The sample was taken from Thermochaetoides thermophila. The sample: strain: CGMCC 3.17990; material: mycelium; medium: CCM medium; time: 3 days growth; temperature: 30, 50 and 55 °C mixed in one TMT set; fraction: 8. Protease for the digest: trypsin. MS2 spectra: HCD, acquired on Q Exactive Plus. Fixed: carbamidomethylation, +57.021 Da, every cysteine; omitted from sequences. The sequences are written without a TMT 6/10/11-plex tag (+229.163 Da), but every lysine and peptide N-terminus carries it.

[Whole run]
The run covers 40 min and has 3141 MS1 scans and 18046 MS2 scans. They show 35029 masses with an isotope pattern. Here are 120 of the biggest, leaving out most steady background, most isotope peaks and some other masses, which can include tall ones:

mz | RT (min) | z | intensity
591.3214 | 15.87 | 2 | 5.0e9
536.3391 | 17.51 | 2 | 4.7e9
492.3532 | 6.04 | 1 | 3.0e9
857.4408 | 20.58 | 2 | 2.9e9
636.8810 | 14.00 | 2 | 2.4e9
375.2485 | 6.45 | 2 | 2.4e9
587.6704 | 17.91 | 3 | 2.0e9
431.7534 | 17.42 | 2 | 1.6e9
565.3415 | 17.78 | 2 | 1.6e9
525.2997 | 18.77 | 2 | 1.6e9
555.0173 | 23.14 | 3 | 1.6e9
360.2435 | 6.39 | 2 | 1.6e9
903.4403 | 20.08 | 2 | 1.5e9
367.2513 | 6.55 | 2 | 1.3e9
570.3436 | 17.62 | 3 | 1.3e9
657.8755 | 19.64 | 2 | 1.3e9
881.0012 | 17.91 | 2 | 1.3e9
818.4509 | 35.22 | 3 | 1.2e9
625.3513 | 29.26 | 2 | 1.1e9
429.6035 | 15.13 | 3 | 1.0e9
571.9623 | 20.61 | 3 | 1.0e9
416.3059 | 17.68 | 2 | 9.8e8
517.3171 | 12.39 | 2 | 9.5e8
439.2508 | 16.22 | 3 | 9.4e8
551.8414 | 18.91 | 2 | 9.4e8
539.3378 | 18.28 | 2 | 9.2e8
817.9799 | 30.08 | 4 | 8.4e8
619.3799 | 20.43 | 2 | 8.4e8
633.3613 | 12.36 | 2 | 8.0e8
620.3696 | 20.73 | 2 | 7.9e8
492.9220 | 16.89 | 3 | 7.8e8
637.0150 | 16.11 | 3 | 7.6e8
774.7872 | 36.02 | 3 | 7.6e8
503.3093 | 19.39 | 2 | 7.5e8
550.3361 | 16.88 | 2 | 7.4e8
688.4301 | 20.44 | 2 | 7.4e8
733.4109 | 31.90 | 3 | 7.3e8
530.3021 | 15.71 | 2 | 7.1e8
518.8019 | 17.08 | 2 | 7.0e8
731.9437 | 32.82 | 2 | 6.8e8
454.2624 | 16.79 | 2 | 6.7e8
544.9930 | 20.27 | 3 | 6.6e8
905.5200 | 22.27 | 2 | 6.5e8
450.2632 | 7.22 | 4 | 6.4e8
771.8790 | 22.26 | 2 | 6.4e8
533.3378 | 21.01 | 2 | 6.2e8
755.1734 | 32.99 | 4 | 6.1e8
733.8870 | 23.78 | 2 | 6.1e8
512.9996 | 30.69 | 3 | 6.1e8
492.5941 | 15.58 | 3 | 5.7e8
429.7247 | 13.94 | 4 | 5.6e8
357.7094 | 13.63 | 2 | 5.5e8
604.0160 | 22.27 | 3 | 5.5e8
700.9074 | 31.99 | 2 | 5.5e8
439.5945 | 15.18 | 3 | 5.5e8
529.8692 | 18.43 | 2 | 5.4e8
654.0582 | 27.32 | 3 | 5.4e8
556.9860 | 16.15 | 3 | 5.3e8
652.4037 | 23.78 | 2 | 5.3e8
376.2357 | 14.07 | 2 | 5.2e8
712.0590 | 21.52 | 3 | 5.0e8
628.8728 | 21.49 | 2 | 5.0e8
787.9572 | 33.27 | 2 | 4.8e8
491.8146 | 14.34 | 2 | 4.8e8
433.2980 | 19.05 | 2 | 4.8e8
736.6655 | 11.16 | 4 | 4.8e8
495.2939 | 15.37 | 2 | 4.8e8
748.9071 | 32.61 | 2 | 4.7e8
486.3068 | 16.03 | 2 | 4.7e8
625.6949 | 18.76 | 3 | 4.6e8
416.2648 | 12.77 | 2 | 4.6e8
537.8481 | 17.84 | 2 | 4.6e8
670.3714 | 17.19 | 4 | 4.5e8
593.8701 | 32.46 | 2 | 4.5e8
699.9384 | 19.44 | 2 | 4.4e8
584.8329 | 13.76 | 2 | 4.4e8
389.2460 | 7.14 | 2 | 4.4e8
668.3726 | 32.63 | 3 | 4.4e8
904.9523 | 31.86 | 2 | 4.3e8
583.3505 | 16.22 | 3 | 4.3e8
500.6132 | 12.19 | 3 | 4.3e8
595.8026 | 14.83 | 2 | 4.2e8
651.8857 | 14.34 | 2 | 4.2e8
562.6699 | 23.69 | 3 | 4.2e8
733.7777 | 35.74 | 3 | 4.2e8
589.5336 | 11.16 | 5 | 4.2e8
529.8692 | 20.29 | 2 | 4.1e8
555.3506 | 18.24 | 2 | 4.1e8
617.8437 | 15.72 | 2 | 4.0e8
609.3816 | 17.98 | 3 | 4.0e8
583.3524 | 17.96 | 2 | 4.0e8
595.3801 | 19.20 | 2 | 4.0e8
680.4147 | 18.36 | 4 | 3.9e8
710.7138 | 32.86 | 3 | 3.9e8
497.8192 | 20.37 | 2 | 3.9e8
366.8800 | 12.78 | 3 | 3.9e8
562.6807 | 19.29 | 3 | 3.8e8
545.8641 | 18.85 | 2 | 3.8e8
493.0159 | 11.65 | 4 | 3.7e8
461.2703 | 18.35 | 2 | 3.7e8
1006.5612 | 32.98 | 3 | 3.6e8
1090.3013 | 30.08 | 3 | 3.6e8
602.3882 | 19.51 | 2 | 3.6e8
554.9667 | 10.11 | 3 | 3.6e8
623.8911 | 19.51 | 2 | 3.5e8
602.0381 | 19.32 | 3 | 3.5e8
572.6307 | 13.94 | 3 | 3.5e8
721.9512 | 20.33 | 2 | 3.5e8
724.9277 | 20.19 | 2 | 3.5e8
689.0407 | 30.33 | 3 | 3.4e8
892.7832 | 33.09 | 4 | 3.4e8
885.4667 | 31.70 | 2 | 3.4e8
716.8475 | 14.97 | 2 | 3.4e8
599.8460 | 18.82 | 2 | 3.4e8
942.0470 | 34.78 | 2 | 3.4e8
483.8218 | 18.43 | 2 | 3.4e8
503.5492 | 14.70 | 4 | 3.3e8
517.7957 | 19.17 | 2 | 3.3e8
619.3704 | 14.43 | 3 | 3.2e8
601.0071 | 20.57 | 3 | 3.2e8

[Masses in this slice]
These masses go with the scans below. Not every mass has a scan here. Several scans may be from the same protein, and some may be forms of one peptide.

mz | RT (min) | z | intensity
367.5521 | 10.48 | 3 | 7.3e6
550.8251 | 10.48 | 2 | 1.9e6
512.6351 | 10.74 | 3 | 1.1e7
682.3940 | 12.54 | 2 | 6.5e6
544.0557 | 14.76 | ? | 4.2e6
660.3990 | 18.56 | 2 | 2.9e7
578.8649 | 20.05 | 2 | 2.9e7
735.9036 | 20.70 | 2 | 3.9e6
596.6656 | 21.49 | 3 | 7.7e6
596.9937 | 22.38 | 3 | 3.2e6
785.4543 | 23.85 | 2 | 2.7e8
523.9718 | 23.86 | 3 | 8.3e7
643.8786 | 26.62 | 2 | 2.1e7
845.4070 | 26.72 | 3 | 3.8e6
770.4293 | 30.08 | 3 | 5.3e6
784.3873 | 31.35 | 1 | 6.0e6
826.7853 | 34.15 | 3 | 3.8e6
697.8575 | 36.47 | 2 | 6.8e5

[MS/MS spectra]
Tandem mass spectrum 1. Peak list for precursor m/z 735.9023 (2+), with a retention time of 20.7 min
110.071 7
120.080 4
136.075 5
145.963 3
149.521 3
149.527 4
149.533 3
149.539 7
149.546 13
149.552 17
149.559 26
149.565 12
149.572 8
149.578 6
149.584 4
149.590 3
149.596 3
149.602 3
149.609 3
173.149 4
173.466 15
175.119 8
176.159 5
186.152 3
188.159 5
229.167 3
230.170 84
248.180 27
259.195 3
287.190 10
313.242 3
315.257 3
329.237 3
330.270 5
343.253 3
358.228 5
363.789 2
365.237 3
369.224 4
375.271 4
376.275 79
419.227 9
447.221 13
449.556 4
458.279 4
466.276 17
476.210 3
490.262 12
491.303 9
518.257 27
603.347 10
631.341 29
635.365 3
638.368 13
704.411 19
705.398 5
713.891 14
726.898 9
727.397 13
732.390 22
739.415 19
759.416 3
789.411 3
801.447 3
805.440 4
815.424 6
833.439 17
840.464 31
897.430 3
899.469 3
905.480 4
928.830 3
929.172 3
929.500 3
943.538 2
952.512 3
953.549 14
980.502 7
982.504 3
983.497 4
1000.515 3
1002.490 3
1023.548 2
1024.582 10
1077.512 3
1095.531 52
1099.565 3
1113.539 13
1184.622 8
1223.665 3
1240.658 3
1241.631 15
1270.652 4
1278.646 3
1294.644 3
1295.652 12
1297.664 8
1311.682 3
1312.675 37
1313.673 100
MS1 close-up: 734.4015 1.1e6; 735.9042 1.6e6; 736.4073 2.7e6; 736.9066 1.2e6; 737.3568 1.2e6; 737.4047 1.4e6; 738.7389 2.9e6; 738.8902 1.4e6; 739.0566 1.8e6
Top candidate: GCALTTFDK
Match probability: 0.99
Source protein: MEMO1 family protein (CTHT_0048080, G0SAX0, Chaetomium thermophilum)
Interpreted peaks:
immonium F	120.080
tag ion	230.170
a1	259.195
b1	287.190
y1	376.275
a2	419.227
b2	447.221
a3	490.262
y2	491.303
b3	518.257
a4	603.347
b4	631.341
y3	638.368
parent-18^2	726.898
parent-17^2	727.397
b5	732.390
y4	739.415
a6	805.440
b6-18	815.424
b6	833.439
y5	840.464
a7	952.512
y6	953.549
b7	980.502
y7	1024.582
b8-18	1077.512
b8	1095.531
y8	1184.622

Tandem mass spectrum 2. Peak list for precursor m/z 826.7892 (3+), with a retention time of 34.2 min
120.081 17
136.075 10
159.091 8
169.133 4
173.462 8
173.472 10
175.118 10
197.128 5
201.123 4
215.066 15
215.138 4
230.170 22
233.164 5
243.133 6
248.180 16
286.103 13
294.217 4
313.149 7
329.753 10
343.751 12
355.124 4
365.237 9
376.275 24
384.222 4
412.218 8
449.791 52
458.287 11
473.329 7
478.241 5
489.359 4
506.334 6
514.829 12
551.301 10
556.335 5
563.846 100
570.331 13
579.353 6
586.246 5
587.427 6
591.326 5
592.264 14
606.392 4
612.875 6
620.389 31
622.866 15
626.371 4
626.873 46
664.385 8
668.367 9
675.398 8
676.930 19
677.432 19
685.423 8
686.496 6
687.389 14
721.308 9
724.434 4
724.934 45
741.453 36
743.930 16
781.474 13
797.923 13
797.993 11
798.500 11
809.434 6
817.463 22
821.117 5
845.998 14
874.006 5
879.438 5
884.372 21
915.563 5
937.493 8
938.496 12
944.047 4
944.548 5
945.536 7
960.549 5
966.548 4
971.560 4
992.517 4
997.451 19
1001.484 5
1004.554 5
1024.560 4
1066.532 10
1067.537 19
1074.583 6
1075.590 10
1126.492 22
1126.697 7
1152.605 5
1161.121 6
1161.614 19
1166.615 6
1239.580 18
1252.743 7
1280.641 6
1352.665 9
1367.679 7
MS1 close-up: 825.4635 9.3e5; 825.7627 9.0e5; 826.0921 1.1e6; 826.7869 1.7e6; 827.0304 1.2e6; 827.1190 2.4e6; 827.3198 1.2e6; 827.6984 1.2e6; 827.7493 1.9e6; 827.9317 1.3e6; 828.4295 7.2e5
Top candidate: KVPDIDILELYEWACR
Match probability: 0.99
Source protein: Uncharacterized protein (CTHT_0000170, G0RXS0, Chaetomium thermophilum)
Interpreted peaks:
immonium Y	136.075
immonium W	159.091
y1	175.118
tag ion	230.170
b1^2	294.217
b2^2	343.751
b4^2	449.791
b5^2	506.334
b6^2	563.846
b1	587.427
y4	592.264
b7^2	620.389
b8^2	676.930
b8^2 13C	677.432
b2	686.496
y5	721.308
b9^2	741.453
b10^2	797.993
b10^2 13C	798.500
parent-17^3	821.117
y6	884.372
b12^2	944.047
b12^2 13C	944.548
y7	997.451
y8	1126.492
y9	1239.580
y10	1352.665

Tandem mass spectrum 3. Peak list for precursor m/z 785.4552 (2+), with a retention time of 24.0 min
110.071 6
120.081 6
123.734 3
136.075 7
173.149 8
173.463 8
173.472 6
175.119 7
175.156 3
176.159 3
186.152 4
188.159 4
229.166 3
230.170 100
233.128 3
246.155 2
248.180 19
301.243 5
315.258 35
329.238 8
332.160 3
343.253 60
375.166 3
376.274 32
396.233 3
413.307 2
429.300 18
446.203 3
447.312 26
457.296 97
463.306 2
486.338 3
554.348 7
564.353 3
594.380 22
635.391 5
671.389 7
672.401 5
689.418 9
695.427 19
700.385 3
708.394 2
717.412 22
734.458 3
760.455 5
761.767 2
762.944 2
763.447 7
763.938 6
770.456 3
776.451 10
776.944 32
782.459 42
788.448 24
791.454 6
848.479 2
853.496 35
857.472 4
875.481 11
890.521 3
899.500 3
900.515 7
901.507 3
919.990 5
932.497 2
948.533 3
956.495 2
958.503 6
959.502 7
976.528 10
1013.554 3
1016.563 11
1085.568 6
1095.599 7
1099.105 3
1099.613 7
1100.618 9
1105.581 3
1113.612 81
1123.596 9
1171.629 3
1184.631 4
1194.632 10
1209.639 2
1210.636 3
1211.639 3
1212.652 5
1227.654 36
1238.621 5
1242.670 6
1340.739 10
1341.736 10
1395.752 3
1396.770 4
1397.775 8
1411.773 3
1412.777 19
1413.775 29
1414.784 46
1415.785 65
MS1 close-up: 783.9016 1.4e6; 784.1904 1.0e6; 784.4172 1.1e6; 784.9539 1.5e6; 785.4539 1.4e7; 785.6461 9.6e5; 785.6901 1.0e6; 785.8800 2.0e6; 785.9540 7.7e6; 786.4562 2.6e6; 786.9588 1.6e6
Top candidate: LNPYASTFAK
Match probability: 0.99
Source protein: 60S ribosomal protein L4-like protein (CTHT_0061540, G0SFC3, Chaetomium thermophilum)
Interpreted peaks:
immonium F	120.081
immonium Y	136.075
tag ion	230.170
a1	315.258
int. PYA	332.160
b1	343.253
int. NPY	375.166
y1	376.274
a2	429.300
int. NPYA	446.203
y2	447.312
b2	457.296
b3	554.348
y3	594.380
a4	689.418
y4	695.427
b4-17	700.385
b4	717.412
a5	760.455
parent-18^2	776.451
parent-17^2	776.944
y5	782.459
b5	788.448
y6	853.496
b6-18	857.472
b6	875.481
a7	948.533
b7-17	959.502
b7	976.528
y7	1016.563
y8-18	1095.599
b8-18	1105.581
y8	1113.612
b8	1123.596
b9	1194.632
y9-18	1209.639
y9-17	1210.636
y9-17 13C	1211.639
y9	1227.654

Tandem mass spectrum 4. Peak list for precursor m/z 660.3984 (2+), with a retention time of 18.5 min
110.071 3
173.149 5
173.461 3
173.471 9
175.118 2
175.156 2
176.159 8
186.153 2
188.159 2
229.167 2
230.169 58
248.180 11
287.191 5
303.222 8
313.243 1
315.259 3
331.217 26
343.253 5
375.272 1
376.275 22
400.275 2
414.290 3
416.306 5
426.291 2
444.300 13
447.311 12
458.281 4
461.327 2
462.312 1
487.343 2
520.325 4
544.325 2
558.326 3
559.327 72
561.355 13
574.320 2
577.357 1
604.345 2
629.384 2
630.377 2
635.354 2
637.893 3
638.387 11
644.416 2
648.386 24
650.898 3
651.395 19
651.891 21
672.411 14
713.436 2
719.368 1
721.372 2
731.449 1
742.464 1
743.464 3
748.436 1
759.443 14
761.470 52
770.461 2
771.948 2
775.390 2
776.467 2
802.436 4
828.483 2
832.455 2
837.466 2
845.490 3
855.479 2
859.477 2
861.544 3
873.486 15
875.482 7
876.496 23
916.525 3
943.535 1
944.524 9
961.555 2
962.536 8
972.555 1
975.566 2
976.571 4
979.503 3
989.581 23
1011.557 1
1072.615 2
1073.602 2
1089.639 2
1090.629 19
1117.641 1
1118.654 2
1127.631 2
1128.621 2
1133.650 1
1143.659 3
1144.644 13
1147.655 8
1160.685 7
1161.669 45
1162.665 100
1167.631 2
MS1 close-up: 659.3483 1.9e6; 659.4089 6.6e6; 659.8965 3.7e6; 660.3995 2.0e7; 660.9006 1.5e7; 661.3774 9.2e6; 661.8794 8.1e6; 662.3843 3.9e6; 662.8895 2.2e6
Top candidate: TLDLSNAK
Match probability: 0.99
Source protein: MEMO1 family protein (CTHT_0048080, G0SAX0, Chaetomium thermophilum)
Interpreted peaks:
tag ion	230.169
a1	303.222
b1	331.217
y1	376.275
a2	416.306
b2-18	426.291
b2	444.300
y2	447.311
y3-17	544.325
b3	559.327
y3	561.355
y4-18	630.377
a4	644.416
y4	648.386
parent-18^2	651.395
parent-17^2	651.891
b4	672.411
a5	731.449
y5-18	743.464
b5	759.443
y5	761.470
a6	845.490
b6-18	855.479
y6-17	859.477
b6	873.486
y6	876.496
a7	916.525
b7	944.524
y7-17	972.555
y7	989.581
Another precursor seems to contribute: IACLDSGK (2+), giving b2 414.290, y3 520.325, b3 574.320, y4 635.354, y5 748.436, b5 802.436, y7 979.503

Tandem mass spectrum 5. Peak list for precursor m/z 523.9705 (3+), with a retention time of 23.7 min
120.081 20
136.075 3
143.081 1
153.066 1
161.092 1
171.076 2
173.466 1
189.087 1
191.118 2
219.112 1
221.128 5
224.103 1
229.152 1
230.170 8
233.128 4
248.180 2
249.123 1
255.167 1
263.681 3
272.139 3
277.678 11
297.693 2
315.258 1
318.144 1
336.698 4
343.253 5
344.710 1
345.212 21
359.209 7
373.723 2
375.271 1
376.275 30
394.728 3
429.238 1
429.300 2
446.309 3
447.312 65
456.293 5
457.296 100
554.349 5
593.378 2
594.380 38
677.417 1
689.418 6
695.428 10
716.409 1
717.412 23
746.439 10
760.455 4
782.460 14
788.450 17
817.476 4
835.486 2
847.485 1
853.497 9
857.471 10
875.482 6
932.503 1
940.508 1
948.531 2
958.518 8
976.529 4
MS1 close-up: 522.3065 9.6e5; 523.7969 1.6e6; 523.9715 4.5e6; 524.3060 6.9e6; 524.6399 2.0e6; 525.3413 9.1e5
The same neutral mass as scan 3, in a different charge state and at about the same time. The peaks in common include that scan's b6, b7, y1, y2, y3, y4, y5 and y6.
Top candidate: LNPYASTFAK
Match probability: 0.99
Source protein: 60S ribosomal protein L4-like protein (CTHT_0061540, G0SFC3, Chaetomium thermophilum)
Interpreted peaks:
immonium F	120.081
immonium Y	136.075
int. ST-28	161.092
int. ST-18	171.076
int. ST	189.087
int. FA-28	191.118
int. FA	219.112
int. TF-28	221.128
tag ion	230.170
int. TF	249.123
y3^2	297.693
a1	315.258
b1	343.253
y1	376.275
a2	429.300
y2	447.312
b2	457.296
b3	554.349
y3	594.380
y4-18	677.417
a4	689.418
y4	695.428
b4	717.412
a5	760.455
y5	782.460
b5	788.450
y6-18	835.486
a6	847.485
y6	853.497
b6-18	857.471
b6	875.482
a7	948.531
b7-18	958.518
b7	976.529

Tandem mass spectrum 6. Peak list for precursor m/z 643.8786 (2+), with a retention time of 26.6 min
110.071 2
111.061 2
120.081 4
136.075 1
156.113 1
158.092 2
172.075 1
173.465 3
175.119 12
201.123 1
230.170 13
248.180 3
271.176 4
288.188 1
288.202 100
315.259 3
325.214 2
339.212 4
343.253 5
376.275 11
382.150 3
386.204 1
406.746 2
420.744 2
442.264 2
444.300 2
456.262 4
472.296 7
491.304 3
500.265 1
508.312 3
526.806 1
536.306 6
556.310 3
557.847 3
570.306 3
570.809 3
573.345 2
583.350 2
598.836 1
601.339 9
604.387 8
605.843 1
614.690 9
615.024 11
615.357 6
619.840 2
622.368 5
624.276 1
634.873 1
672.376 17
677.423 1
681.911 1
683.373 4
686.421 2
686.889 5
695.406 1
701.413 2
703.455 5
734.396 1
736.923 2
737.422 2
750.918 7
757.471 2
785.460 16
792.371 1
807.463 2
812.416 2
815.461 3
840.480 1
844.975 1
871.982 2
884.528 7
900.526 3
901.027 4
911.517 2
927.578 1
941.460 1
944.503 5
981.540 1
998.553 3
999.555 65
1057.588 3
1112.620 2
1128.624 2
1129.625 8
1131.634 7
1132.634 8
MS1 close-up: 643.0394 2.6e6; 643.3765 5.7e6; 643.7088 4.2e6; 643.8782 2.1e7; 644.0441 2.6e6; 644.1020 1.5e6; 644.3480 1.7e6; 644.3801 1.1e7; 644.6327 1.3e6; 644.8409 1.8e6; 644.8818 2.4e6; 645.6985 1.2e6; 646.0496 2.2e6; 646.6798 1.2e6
Top candidate: LEEAIVDIR
Match probability: 0.99
Source protein: Eukaryotic translation initiation factor 2 subunit alpha (CTHT_0032740, G0S597, Chaetomium thermophilum)
Interpreted peaks:
y1-17	158.092
y1	175.119
tag ion	230.170
y2-17	271.176
y2	288.202
a1	315.259
b1	343.253
y3-17	386.204
a2	444.300
b2	472.296
a3	573.345
b3	601.339
parent-18^2	634.873
b4	672.376
y6	686.421
b5	785.460
y7	815.461
b6	884.528
y8	944.503
b7-18	981.540
b7	999.555

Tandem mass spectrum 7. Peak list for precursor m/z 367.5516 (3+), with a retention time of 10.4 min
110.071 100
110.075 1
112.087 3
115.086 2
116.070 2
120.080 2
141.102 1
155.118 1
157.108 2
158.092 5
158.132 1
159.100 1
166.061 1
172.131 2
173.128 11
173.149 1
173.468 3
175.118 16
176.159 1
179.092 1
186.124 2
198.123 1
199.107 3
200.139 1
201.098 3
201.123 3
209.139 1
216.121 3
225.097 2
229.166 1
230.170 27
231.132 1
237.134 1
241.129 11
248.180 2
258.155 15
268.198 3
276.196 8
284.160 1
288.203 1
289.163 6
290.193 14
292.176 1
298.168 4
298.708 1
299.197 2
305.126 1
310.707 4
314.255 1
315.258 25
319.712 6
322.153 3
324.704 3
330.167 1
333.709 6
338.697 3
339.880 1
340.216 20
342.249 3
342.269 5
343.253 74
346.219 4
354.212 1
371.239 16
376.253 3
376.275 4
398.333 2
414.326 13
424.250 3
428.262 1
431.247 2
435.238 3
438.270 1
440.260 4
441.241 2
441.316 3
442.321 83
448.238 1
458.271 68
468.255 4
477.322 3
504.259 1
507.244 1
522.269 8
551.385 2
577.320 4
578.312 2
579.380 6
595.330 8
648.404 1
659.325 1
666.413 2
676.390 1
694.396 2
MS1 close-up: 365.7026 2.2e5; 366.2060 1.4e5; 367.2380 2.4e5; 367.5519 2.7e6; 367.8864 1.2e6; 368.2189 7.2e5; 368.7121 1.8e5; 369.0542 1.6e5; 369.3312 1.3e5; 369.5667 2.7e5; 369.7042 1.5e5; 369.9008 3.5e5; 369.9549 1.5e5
Top candidate: IVHSIM[+15.9949]R
Match probability: 0.99
Source protein: Eukaryotic translation initiation factor 2 subunit alpha (CTHT_0032740, G0S597, Chaetomium thermophilum)
Interpreted peaks:
immonium H	110.071
immonium R-17	112.087
y1-18	157.108
y1-17	158.092
int. SI-28	173.128
y1	175.118
int. SI	201.123
int. VH-28	209.139
int. HS	225.097
tag ion	230.170
int. VH	237.134
y2-64	258.155
b3^2	290.193
y5-64^2	298.168
y2-17	305.126
a1	315.258
y2	322.153
b4-18^2	324.704
y5^2	330.167
b4^2	333.709
b1	343.253
parent-64^3	346.219
y3-64	371.239
a2	414.326
y3	435.238
b2	442.321
y4-64	458.271
y4-18	504.259
y4	522.269
a3	551.385
b3	579.380
y5-64	595.330
b4-18	648.404
y5	659.325
b4	666.413
y6-64	694.396

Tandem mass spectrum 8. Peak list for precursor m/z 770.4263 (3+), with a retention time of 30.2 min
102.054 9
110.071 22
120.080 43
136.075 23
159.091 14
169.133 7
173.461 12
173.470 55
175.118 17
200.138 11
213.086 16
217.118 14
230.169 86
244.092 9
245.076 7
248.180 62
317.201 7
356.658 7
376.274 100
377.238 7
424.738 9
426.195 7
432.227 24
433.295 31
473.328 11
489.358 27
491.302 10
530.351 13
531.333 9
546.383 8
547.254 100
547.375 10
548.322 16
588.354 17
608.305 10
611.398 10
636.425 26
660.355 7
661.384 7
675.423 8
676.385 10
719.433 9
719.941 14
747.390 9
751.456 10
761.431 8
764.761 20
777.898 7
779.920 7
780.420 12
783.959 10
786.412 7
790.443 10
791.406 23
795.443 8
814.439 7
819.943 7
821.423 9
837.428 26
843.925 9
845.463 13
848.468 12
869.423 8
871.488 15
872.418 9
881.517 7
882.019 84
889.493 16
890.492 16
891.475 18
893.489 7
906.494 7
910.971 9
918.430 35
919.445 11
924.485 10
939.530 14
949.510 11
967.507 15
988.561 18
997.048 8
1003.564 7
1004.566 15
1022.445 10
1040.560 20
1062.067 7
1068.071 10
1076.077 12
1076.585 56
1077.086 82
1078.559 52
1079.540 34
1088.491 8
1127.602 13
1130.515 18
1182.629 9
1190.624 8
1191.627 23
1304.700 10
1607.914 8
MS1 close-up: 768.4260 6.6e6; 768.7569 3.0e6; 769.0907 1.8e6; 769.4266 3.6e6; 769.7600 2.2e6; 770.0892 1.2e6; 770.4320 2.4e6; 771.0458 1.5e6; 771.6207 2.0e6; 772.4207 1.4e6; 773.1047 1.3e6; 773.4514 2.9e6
Top candidate: SDDPVESELKDFIK
Match probability: 0.90
Source protein: Transcription initiation factor TFIID subunit 2 (CTHT_0067030, G0SGN9, Chaetomium thermophilum)
Interpreted peaks:
immonium E	102.054
immonium F	120.080
tag ion	230.169
b1	317.201
y1	376.274
b2	432.227
y2	489.358
b3	547.254
y6^2	611.398
y3	636.425
y8^2	719.433
y8^2 13C	719.941
y4	751.456
parent-17^3	764.761
b10^2	779.920
b10^2 13C	780.420
y9^2	783.959
b11^2	837.428
b6	872.418
y11^2	882.019
b12^2	910.971
y12^2	939.530
b13^2	967.507
y13^2	997.048
b8	1088.491

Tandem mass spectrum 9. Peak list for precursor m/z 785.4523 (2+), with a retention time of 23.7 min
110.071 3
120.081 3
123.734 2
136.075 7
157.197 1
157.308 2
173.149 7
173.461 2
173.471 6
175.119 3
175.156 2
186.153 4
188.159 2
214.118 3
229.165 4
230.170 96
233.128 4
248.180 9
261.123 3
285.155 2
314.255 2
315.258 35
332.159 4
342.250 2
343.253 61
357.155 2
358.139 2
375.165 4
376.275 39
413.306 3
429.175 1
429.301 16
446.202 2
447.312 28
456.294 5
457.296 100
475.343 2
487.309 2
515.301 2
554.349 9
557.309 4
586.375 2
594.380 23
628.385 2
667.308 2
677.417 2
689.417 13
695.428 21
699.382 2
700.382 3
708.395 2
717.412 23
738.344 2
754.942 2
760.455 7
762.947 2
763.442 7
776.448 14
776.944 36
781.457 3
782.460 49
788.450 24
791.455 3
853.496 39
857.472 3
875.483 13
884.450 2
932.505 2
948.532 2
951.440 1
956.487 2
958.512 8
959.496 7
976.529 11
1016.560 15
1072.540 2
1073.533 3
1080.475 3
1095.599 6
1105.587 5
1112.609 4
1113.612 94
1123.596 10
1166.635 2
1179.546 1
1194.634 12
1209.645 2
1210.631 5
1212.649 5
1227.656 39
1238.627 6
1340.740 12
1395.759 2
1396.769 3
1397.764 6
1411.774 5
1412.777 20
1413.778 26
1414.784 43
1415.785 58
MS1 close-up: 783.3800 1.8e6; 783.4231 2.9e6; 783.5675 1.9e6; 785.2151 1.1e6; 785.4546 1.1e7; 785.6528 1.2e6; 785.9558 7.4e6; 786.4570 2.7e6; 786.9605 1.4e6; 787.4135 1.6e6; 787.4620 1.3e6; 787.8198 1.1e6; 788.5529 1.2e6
The same neutral mass as scan 5, in a different charge state and at about the same time. Shared peaks include scan 5's b6, b7, y1, y2, y3, y4, y5 and y6.
Top candidate: LNPYASTFAK
Match probability: 0.99
Source protein: 60S ribosomal protein L4-like protein (CTHT_0061540, G0SFC3, Chaetomium thermophilum)
Interpreted peaks:
immonium F	120.081
immonium Y	136.075
tag ion	230.170
int. PY-28	233.128
int. PY	261.123
a1	315.258
int. PYA	332.159
b1	343.253
int. NPY	375.165
y1	376.275
a2	429.301
int. NPYA	446.202
y2	447.312
b2	457.296
b3	554.349
y8^2	557.309
y3	594.380
int. PYASTF	667.308
y4-18	677.417
a4	689.417
y4	695.428
b4-17	700.382
b4	717.412
a5	760.455
parent-18^2	776.448
parent-17^2	776.944
y5	782.460
b5	788.450
y6	853.496
b6-18	857.472
b6	875.483
a7	948.532
b7-18	958.512
b7-17	959.496
b7	976.529
y7	1016.560
y8-18	1095.599
b8-18	1105.587
y8	1113.612
b8	1123.596
a9	1166.635
b9	1194.634
y9-18	1209.645
y9-17	1210.631
y9	1227.656

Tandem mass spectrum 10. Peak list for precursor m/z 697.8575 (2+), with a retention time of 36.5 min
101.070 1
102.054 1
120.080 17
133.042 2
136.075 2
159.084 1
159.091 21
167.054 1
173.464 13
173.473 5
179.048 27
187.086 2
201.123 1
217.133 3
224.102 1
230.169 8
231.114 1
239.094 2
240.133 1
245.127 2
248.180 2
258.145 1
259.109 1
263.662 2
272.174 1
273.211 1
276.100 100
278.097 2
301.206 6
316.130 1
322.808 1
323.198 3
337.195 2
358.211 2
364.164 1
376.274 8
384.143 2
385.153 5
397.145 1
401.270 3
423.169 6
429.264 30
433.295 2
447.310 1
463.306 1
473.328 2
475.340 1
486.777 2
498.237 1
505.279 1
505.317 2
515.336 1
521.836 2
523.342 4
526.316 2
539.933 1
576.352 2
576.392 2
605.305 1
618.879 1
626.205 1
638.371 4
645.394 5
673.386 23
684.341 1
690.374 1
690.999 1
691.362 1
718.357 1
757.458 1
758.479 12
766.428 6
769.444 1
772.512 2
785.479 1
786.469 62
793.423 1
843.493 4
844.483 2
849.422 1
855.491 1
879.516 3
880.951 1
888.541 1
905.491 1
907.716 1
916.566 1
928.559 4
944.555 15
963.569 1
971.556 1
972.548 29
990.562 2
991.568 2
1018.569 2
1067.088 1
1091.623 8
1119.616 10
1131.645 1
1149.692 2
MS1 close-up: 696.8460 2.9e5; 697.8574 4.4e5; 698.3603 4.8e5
Top candidate: AQPFLWFPC
Match probability: 0.99
Source protein: Uncharacterized protein (CTHT_0070270, G0SHJ8, Chaetomium thermophilum)
Interpreted peaks:
immonium Q	101.070
immonium F	120.080
immonium C(cam)	133.042
immonium W	159.091
y1	179.048
int. PF-28	217.133
tag ion	230.169
int. PF	245.127
a1	273.211
y2	276.100
b1	301.206
int. PFL	358.211
a2	401.270
y3	423.169
b2	429.264
b3	526.316
a4	645.394
b4	673.386
int. PFLWF	691.362
a5	758.479
b5-17	769.444
b5	786.469
a6	944.555
b6	972.548
a7	1091.623
b7	1119.616

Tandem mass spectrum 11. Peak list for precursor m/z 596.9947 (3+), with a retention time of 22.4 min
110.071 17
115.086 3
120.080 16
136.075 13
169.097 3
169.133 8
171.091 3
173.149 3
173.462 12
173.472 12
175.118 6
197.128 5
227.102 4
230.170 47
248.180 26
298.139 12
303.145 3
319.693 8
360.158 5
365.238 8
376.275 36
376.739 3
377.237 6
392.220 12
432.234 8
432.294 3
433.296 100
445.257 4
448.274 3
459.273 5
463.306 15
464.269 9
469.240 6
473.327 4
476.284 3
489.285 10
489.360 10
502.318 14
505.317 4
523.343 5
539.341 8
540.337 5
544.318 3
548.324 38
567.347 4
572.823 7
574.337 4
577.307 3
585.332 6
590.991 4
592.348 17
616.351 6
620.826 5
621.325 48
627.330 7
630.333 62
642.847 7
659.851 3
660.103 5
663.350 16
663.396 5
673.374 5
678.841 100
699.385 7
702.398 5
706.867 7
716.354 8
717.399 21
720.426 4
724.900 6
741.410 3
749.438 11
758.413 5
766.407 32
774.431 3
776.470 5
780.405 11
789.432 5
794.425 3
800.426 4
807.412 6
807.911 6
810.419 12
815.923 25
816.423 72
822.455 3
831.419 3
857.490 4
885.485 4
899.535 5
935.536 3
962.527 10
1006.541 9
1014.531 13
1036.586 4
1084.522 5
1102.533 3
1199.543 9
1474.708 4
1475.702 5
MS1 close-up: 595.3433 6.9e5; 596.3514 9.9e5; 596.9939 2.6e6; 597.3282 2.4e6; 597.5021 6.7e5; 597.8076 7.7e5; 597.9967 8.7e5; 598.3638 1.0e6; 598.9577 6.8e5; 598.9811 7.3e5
Top candidate: FSYRPVFDN[+0.9840]GK
Match probability: 0.99
Source protein: MEMO1 family protein (CTHT_0048080, G0SAX0, Chaetomium thermophilum)
Interpreted peaks:
immonium F	120.080
immonium Y	136.075
int. PV-28	169.133
int. PV	197.128
tag ion	230.170
y1	376.275
b1	377.237
b4^2	392.220
b5-17^2	432.234
y2	433.296
b2	464.269
y3	548.324
y8-18^2	572.823
parent-18^3	590.991
b8^2	621.325
b3	627.330
y4	663.350
b9^2	678.841
y10^2	706.867
b4-17	766.407
y5	810.419
b6-17	962.527
y7	1006.541

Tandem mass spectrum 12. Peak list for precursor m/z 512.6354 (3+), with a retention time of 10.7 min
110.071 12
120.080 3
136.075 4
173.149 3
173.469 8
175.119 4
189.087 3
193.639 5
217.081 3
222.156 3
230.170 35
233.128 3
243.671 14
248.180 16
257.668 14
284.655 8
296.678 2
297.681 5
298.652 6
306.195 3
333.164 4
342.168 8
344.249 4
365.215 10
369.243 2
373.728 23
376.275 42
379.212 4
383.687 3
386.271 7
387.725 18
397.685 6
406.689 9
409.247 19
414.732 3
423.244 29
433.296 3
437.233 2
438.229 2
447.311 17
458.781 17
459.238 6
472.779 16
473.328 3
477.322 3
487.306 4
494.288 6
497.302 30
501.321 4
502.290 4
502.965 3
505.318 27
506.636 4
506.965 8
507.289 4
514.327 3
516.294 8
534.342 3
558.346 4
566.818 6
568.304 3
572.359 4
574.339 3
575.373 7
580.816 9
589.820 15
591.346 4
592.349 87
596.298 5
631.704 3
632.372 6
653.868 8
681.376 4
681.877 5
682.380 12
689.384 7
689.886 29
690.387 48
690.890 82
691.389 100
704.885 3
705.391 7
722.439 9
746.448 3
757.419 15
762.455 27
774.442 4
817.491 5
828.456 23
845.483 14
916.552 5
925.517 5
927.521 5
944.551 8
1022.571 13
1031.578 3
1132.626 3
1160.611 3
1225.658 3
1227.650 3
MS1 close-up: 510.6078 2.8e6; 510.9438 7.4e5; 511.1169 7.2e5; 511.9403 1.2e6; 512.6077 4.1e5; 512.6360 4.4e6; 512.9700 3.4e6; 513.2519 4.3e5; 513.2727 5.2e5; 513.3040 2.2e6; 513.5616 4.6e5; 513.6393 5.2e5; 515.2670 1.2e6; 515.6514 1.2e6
Top candidate: RQPYAVSEK
Match probability: 0.99
Source protein: 60S ribosomal protein L4-like protein (CTHT_0061540, G0SFC3, Chaetomium thermophilum)
Interpreted peaks:
immonium Y	136.075
int. SE-28	189.087
b1^2	193.639
int. SE	217.081
tag ion	230.170
b2^2	257.668
y3^2	296.678
b3-17^2	297.681
b3^2	306.195
y1	376.275
b4-17^2	379.212
b1	386.271
b4^2	387.725
b5-17^2	414.732
b5^2	423.244
b6^2	472.779
y2-18	487.306
b2-17	497.302
y2	505.318
parent-18^3	506.636
parent-18^3 13C	506.965
b7-18^2	507.289
b2	514.327
b7^2	516.294
y8-18^2	566.818
y3-18	574.339
b8^2	580.816
y3	592.349
a4	746.448
b4-17	757.419
y5	762.455
b4	774.442
a5	817.491
b5-17	828.456
b5	845.483
a6	916.552
y6	925.517
b6-17	927.521
b6	944.551
y7	1022.571
b7	1031.578
y8-18	1132.626

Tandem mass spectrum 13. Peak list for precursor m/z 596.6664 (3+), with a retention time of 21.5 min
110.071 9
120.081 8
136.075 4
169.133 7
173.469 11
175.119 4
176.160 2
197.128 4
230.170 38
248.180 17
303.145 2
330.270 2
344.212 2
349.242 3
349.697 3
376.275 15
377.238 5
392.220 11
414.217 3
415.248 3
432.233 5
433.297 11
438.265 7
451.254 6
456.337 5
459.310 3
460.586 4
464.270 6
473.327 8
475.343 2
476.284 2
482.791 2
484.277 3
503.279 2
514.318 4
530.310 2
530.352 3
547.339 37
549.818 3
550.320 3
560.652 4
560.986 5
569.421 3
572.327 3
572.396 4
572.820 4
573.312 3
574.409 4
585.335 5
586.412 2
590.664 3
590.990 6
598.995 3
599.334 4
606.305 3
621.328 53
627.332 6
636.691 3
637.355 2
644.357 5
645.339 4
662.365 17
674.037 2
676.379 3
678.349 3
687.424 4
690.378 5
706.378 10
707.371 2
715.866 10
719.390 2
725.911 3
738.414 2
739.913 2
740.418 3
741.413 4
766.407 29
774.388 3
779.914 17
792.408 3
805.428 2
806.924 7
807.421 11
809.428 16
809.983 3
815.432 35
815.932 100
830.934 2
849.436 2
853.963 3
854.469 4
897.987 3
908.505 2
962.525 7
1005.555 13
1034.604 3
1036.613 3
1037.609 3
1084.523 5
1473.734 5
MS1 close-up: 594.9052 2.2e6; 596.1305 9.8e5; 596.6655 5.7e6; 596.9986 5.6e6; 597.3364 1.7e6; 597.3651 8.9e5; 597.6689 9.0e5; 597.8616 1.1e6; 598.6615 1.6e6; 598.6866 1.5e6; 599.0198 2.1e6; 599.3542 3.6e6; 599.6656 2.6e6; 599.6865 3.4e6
Relative to scan 11, the neutral mass is about 0.98 Da lighter. The peaks in common include scan 11's b1, b2, b3, b4^2, b8^2, y1 and y2. Shifted by that mass, divided by the ion's charge: scan 11's b9^2 to 678.349, y3 to 547.339, y4 to 662.365, y5 to 809.428, y7 to 1005.555.
Top candidate: FSYRPVFDNGK
Match probability: 0.99
Source protein: MEMO1 family protein (CTHT_0048080, G0SAX0, Chaetomium thermophilum)
Interpreted peaks:
immonium F	120.081
immonium Y	136.075
tag ion	230.170
a1	349.242
y1	376.275
b1	377.238
b4^2	392.220
b5-17^2	432.233
y2	433.297
b2	464.270
y7^2	503.279
y3-17	530.310
y3	547.339
y8-18^2	572.327
y8-17^2	572.820
parent-18^3	590.664
parent-17^3	590.990
a3	599.334
b8^2	621.328
b3	627.332
y4-18	644.357
y4-17	645.339
y4	662.365
b9^2	678.349
y10^2	706.378
b4-17	766.407
y5-17	792.408
y5	809.428
y6	908.505
b6-17	962.525
y7	1005.555

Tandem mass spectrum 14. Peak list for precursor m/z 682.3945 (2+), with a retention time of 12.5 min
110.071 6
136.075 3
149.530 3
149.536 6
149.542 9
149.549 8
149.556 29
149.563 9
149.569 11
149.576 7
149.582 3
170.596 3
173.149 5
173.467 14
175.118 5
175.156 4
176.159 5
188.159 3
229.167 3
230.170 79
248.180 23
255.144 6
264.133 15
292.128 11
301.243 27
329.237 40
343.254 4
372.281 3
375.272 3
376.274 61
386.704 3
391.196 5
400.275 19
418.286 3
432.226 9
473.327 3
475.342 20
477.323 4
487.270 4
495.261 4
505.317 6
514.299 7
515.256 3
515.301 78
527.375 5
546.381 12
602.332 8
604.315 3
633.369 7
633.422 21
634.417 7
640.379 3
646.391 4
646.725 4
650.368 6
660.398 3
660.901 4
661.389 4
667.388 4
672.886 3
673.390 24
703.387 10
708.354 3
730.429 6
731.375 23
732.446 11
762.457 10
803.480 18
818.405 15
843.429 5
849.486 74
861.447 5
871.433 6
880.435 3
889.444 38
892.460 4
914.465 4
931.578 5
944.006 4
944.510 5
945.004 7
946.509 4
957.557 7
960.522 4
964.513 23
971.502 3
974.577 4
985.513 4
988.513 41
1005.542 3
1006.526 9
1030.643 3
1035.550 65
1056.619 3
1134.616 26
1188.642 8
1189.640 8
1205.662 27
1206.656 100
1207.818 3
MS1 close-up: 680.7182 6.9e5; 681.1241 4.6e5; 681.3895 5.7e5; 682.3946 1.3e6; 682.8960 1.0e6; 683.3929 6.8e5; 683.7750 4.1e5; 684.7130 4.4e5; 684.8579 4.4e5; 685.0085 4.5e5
Top candidate: VADSESAVK
Match probability: 0.99
Source protein: Uncharacterized protein (CTHT_0000170, G0RXS0, Chaetomium thermophilum)
Interpreted peaks:
tag ion	230.170
a1	301.243
b1	329.237
a2	372.281
y1	376.274
b2	400.275
y2	475.342
b3	515.301
y3	546.381
b4	602.332
parent-18^2	673.390
b5	731.375
y5	762.457
b6	818.405
y6	849.486
a7	861.447
b7-18	871.433
b7	889.444
y7-18	946.509
a8	960.522
y7	964.513
b8	988.513
y8	1035.550

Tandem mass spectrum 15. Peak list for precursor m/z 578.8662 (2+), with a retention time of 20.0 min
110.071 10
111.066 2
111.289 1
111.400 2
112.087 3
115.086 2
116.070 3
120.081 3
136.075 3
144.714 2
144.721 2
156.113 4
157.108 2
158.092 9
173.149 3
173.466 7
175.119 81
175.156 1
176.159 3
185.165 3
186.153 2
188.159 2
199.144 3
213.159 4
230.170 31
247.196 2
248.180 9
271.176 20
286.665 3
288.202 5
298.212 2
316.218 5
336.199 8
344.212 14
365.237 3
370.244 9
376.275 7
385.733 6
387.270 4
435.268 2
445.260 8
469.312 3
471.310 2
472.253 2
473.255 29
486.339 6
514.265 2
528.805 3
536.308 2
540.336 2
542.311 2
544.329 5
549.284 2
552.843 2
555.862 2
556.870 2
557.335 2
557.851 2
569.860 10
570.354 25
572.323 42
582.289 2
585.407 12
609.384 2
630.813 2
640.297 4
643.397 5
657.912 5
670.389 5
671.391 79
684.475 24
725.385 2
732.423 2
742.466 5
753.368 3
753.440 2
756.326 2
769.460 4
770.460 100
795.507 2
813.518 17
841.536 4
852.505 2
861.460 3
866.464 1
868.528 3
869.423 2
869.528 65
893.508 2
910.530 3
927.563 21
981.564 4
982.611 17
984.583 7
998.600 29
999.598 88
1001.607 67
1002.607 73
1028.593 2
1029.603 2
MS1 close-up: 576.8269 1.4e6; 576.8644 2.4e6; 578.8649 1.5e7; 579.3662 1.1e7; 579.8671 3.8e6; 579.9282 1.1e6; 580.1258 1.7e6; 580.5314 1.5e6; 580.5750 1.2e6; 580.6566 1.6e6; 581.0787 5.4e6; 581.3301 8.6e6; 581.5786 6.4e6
Top candidate: NEVVVVLR
Match probability: 0.99
Source protein: Eukaryotic translation initiation factor 2 subunit alpha (CTHT_0032740, G0S597, Chaetomium thermophilum)
Interpreted peaks:
immonium R-17	112.087
y1-18	157.108
y1-17	158.092
y1	175.119
int. VL-28	185.165
int. VV	199.144
int. VL	213.159
tag ion	230.170
y2-17	271.176
y2	288.202
int. VVV	298.212
a1	316.218
b1	344.212
y3-17	370.244
y3	387.270
a2	445.260
y4-17	469.312
b2	473.255
y4	486.339
a3	544.329
parent-18^2	569.860
parent-17^2	570.354
b3	572.323
y5	585.407
a4	643.397
b4	671.391
y6	684.475
a5	742.466
b5-17	753.440
b5	770.460
y7-18	795.507
y7	813.518
a6	841.536
b6-17	852.505
b6	869.528
b7	982.611

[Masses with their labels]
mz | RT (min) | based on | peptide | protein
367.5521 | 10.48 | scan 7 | IVHSIM[+15.9949]R | Eukaryotic translation initiation factor 2 subunit alpha (G0S597)
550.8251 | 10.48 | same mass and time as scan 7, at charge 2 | IVHSIM[+15.9949]R | Eukaryotic translation initiation factor 2 subunit alpha (G0S597)
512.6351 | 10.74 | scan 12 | RQPYAVSEK | 60S ribosomal protein L4-like protein (G0SFC3)
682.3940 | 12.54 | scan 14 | VADSESAVK | Uncharacterized protein (G0RXS0)
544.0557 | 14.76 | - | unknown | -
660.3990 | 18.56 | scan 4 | TLDLSNAK | MEMO1 family protein (G0SAX0)
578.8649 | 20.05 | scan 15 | NEVVVVLR | Eukaryotic translation initiation factor 2 subunit alpha (G0S597)
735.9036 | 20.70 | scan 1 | GCALTTFDK | MEMO1 family protein (G0SAX0)
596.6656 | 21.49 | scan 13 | FSYRPVFDNGK | MEMO1 family protein (G0SAX0)
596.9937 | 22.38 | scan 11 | FSYRPVFDN[+0.9840]GK | MEMO1 family protein (G0SAX0)
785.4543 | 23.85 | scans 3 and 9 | LNPYASTFAK | 60S ribosomal protein L4-like protein (G0SFC3)
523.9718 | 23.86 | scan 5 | LNPYASTFAK | 60S ribosomal protein L4-like protein (G0SFC3)
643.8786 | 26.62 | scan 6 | LEEAIVDIR | Eukaryotic translation initiation factor 2 subunit alpha (G0S597)
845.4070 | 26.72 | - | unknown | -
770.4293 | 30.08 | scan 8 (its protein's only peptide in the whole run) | SDDPVESELKDFIK | Transcription initiation factor TFIID subunit 2 (G0SGN9) (rests on one peptide)
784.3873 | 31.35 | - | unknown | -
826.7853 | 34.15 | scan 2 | KVPDIDILELYEWACR | Uncharacterized protein (G0RXS0)
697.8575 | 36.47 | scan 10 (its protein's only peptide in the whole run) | AQPFLWFPC | Uncharacterized protein (G0SHJ8) (rests on one peptide)

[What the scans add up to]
- Scans 1, 4, 11 and 13: 3 peptides of MEMO1 family protein (CTHT_0048080, G0SAX0, Chaetomium thermophilum). These scans cover residues 68-75, 90-98 and 205-215 of its 337 residues.
- Scans 2 and 14: 2 peptides of Uncharacterized protein (CTHT_0000170, G0RXS0, Chaetomium thermophilum). These scans cover residues 80-95 and 307-315 of its 1008 residues.
- Scans 3, 5, 9 and 12: 2 peptides of 60S ribosomal protein L4-like protein (CTHT_0061540, G0SFC3, Chaetomium thermophilum). These scans cover residues 48-56 and 329-338 of its 365 residues.
- Scans 6, 7 and 15: 3 peptides of Eukaryotic translation initiation factor 2 subunit alpha (CTHT_0032740, G0S597, Chaetomium thermophilum). These scans cover residues 68-75, 107-113 and 244-252 of its 310 residues.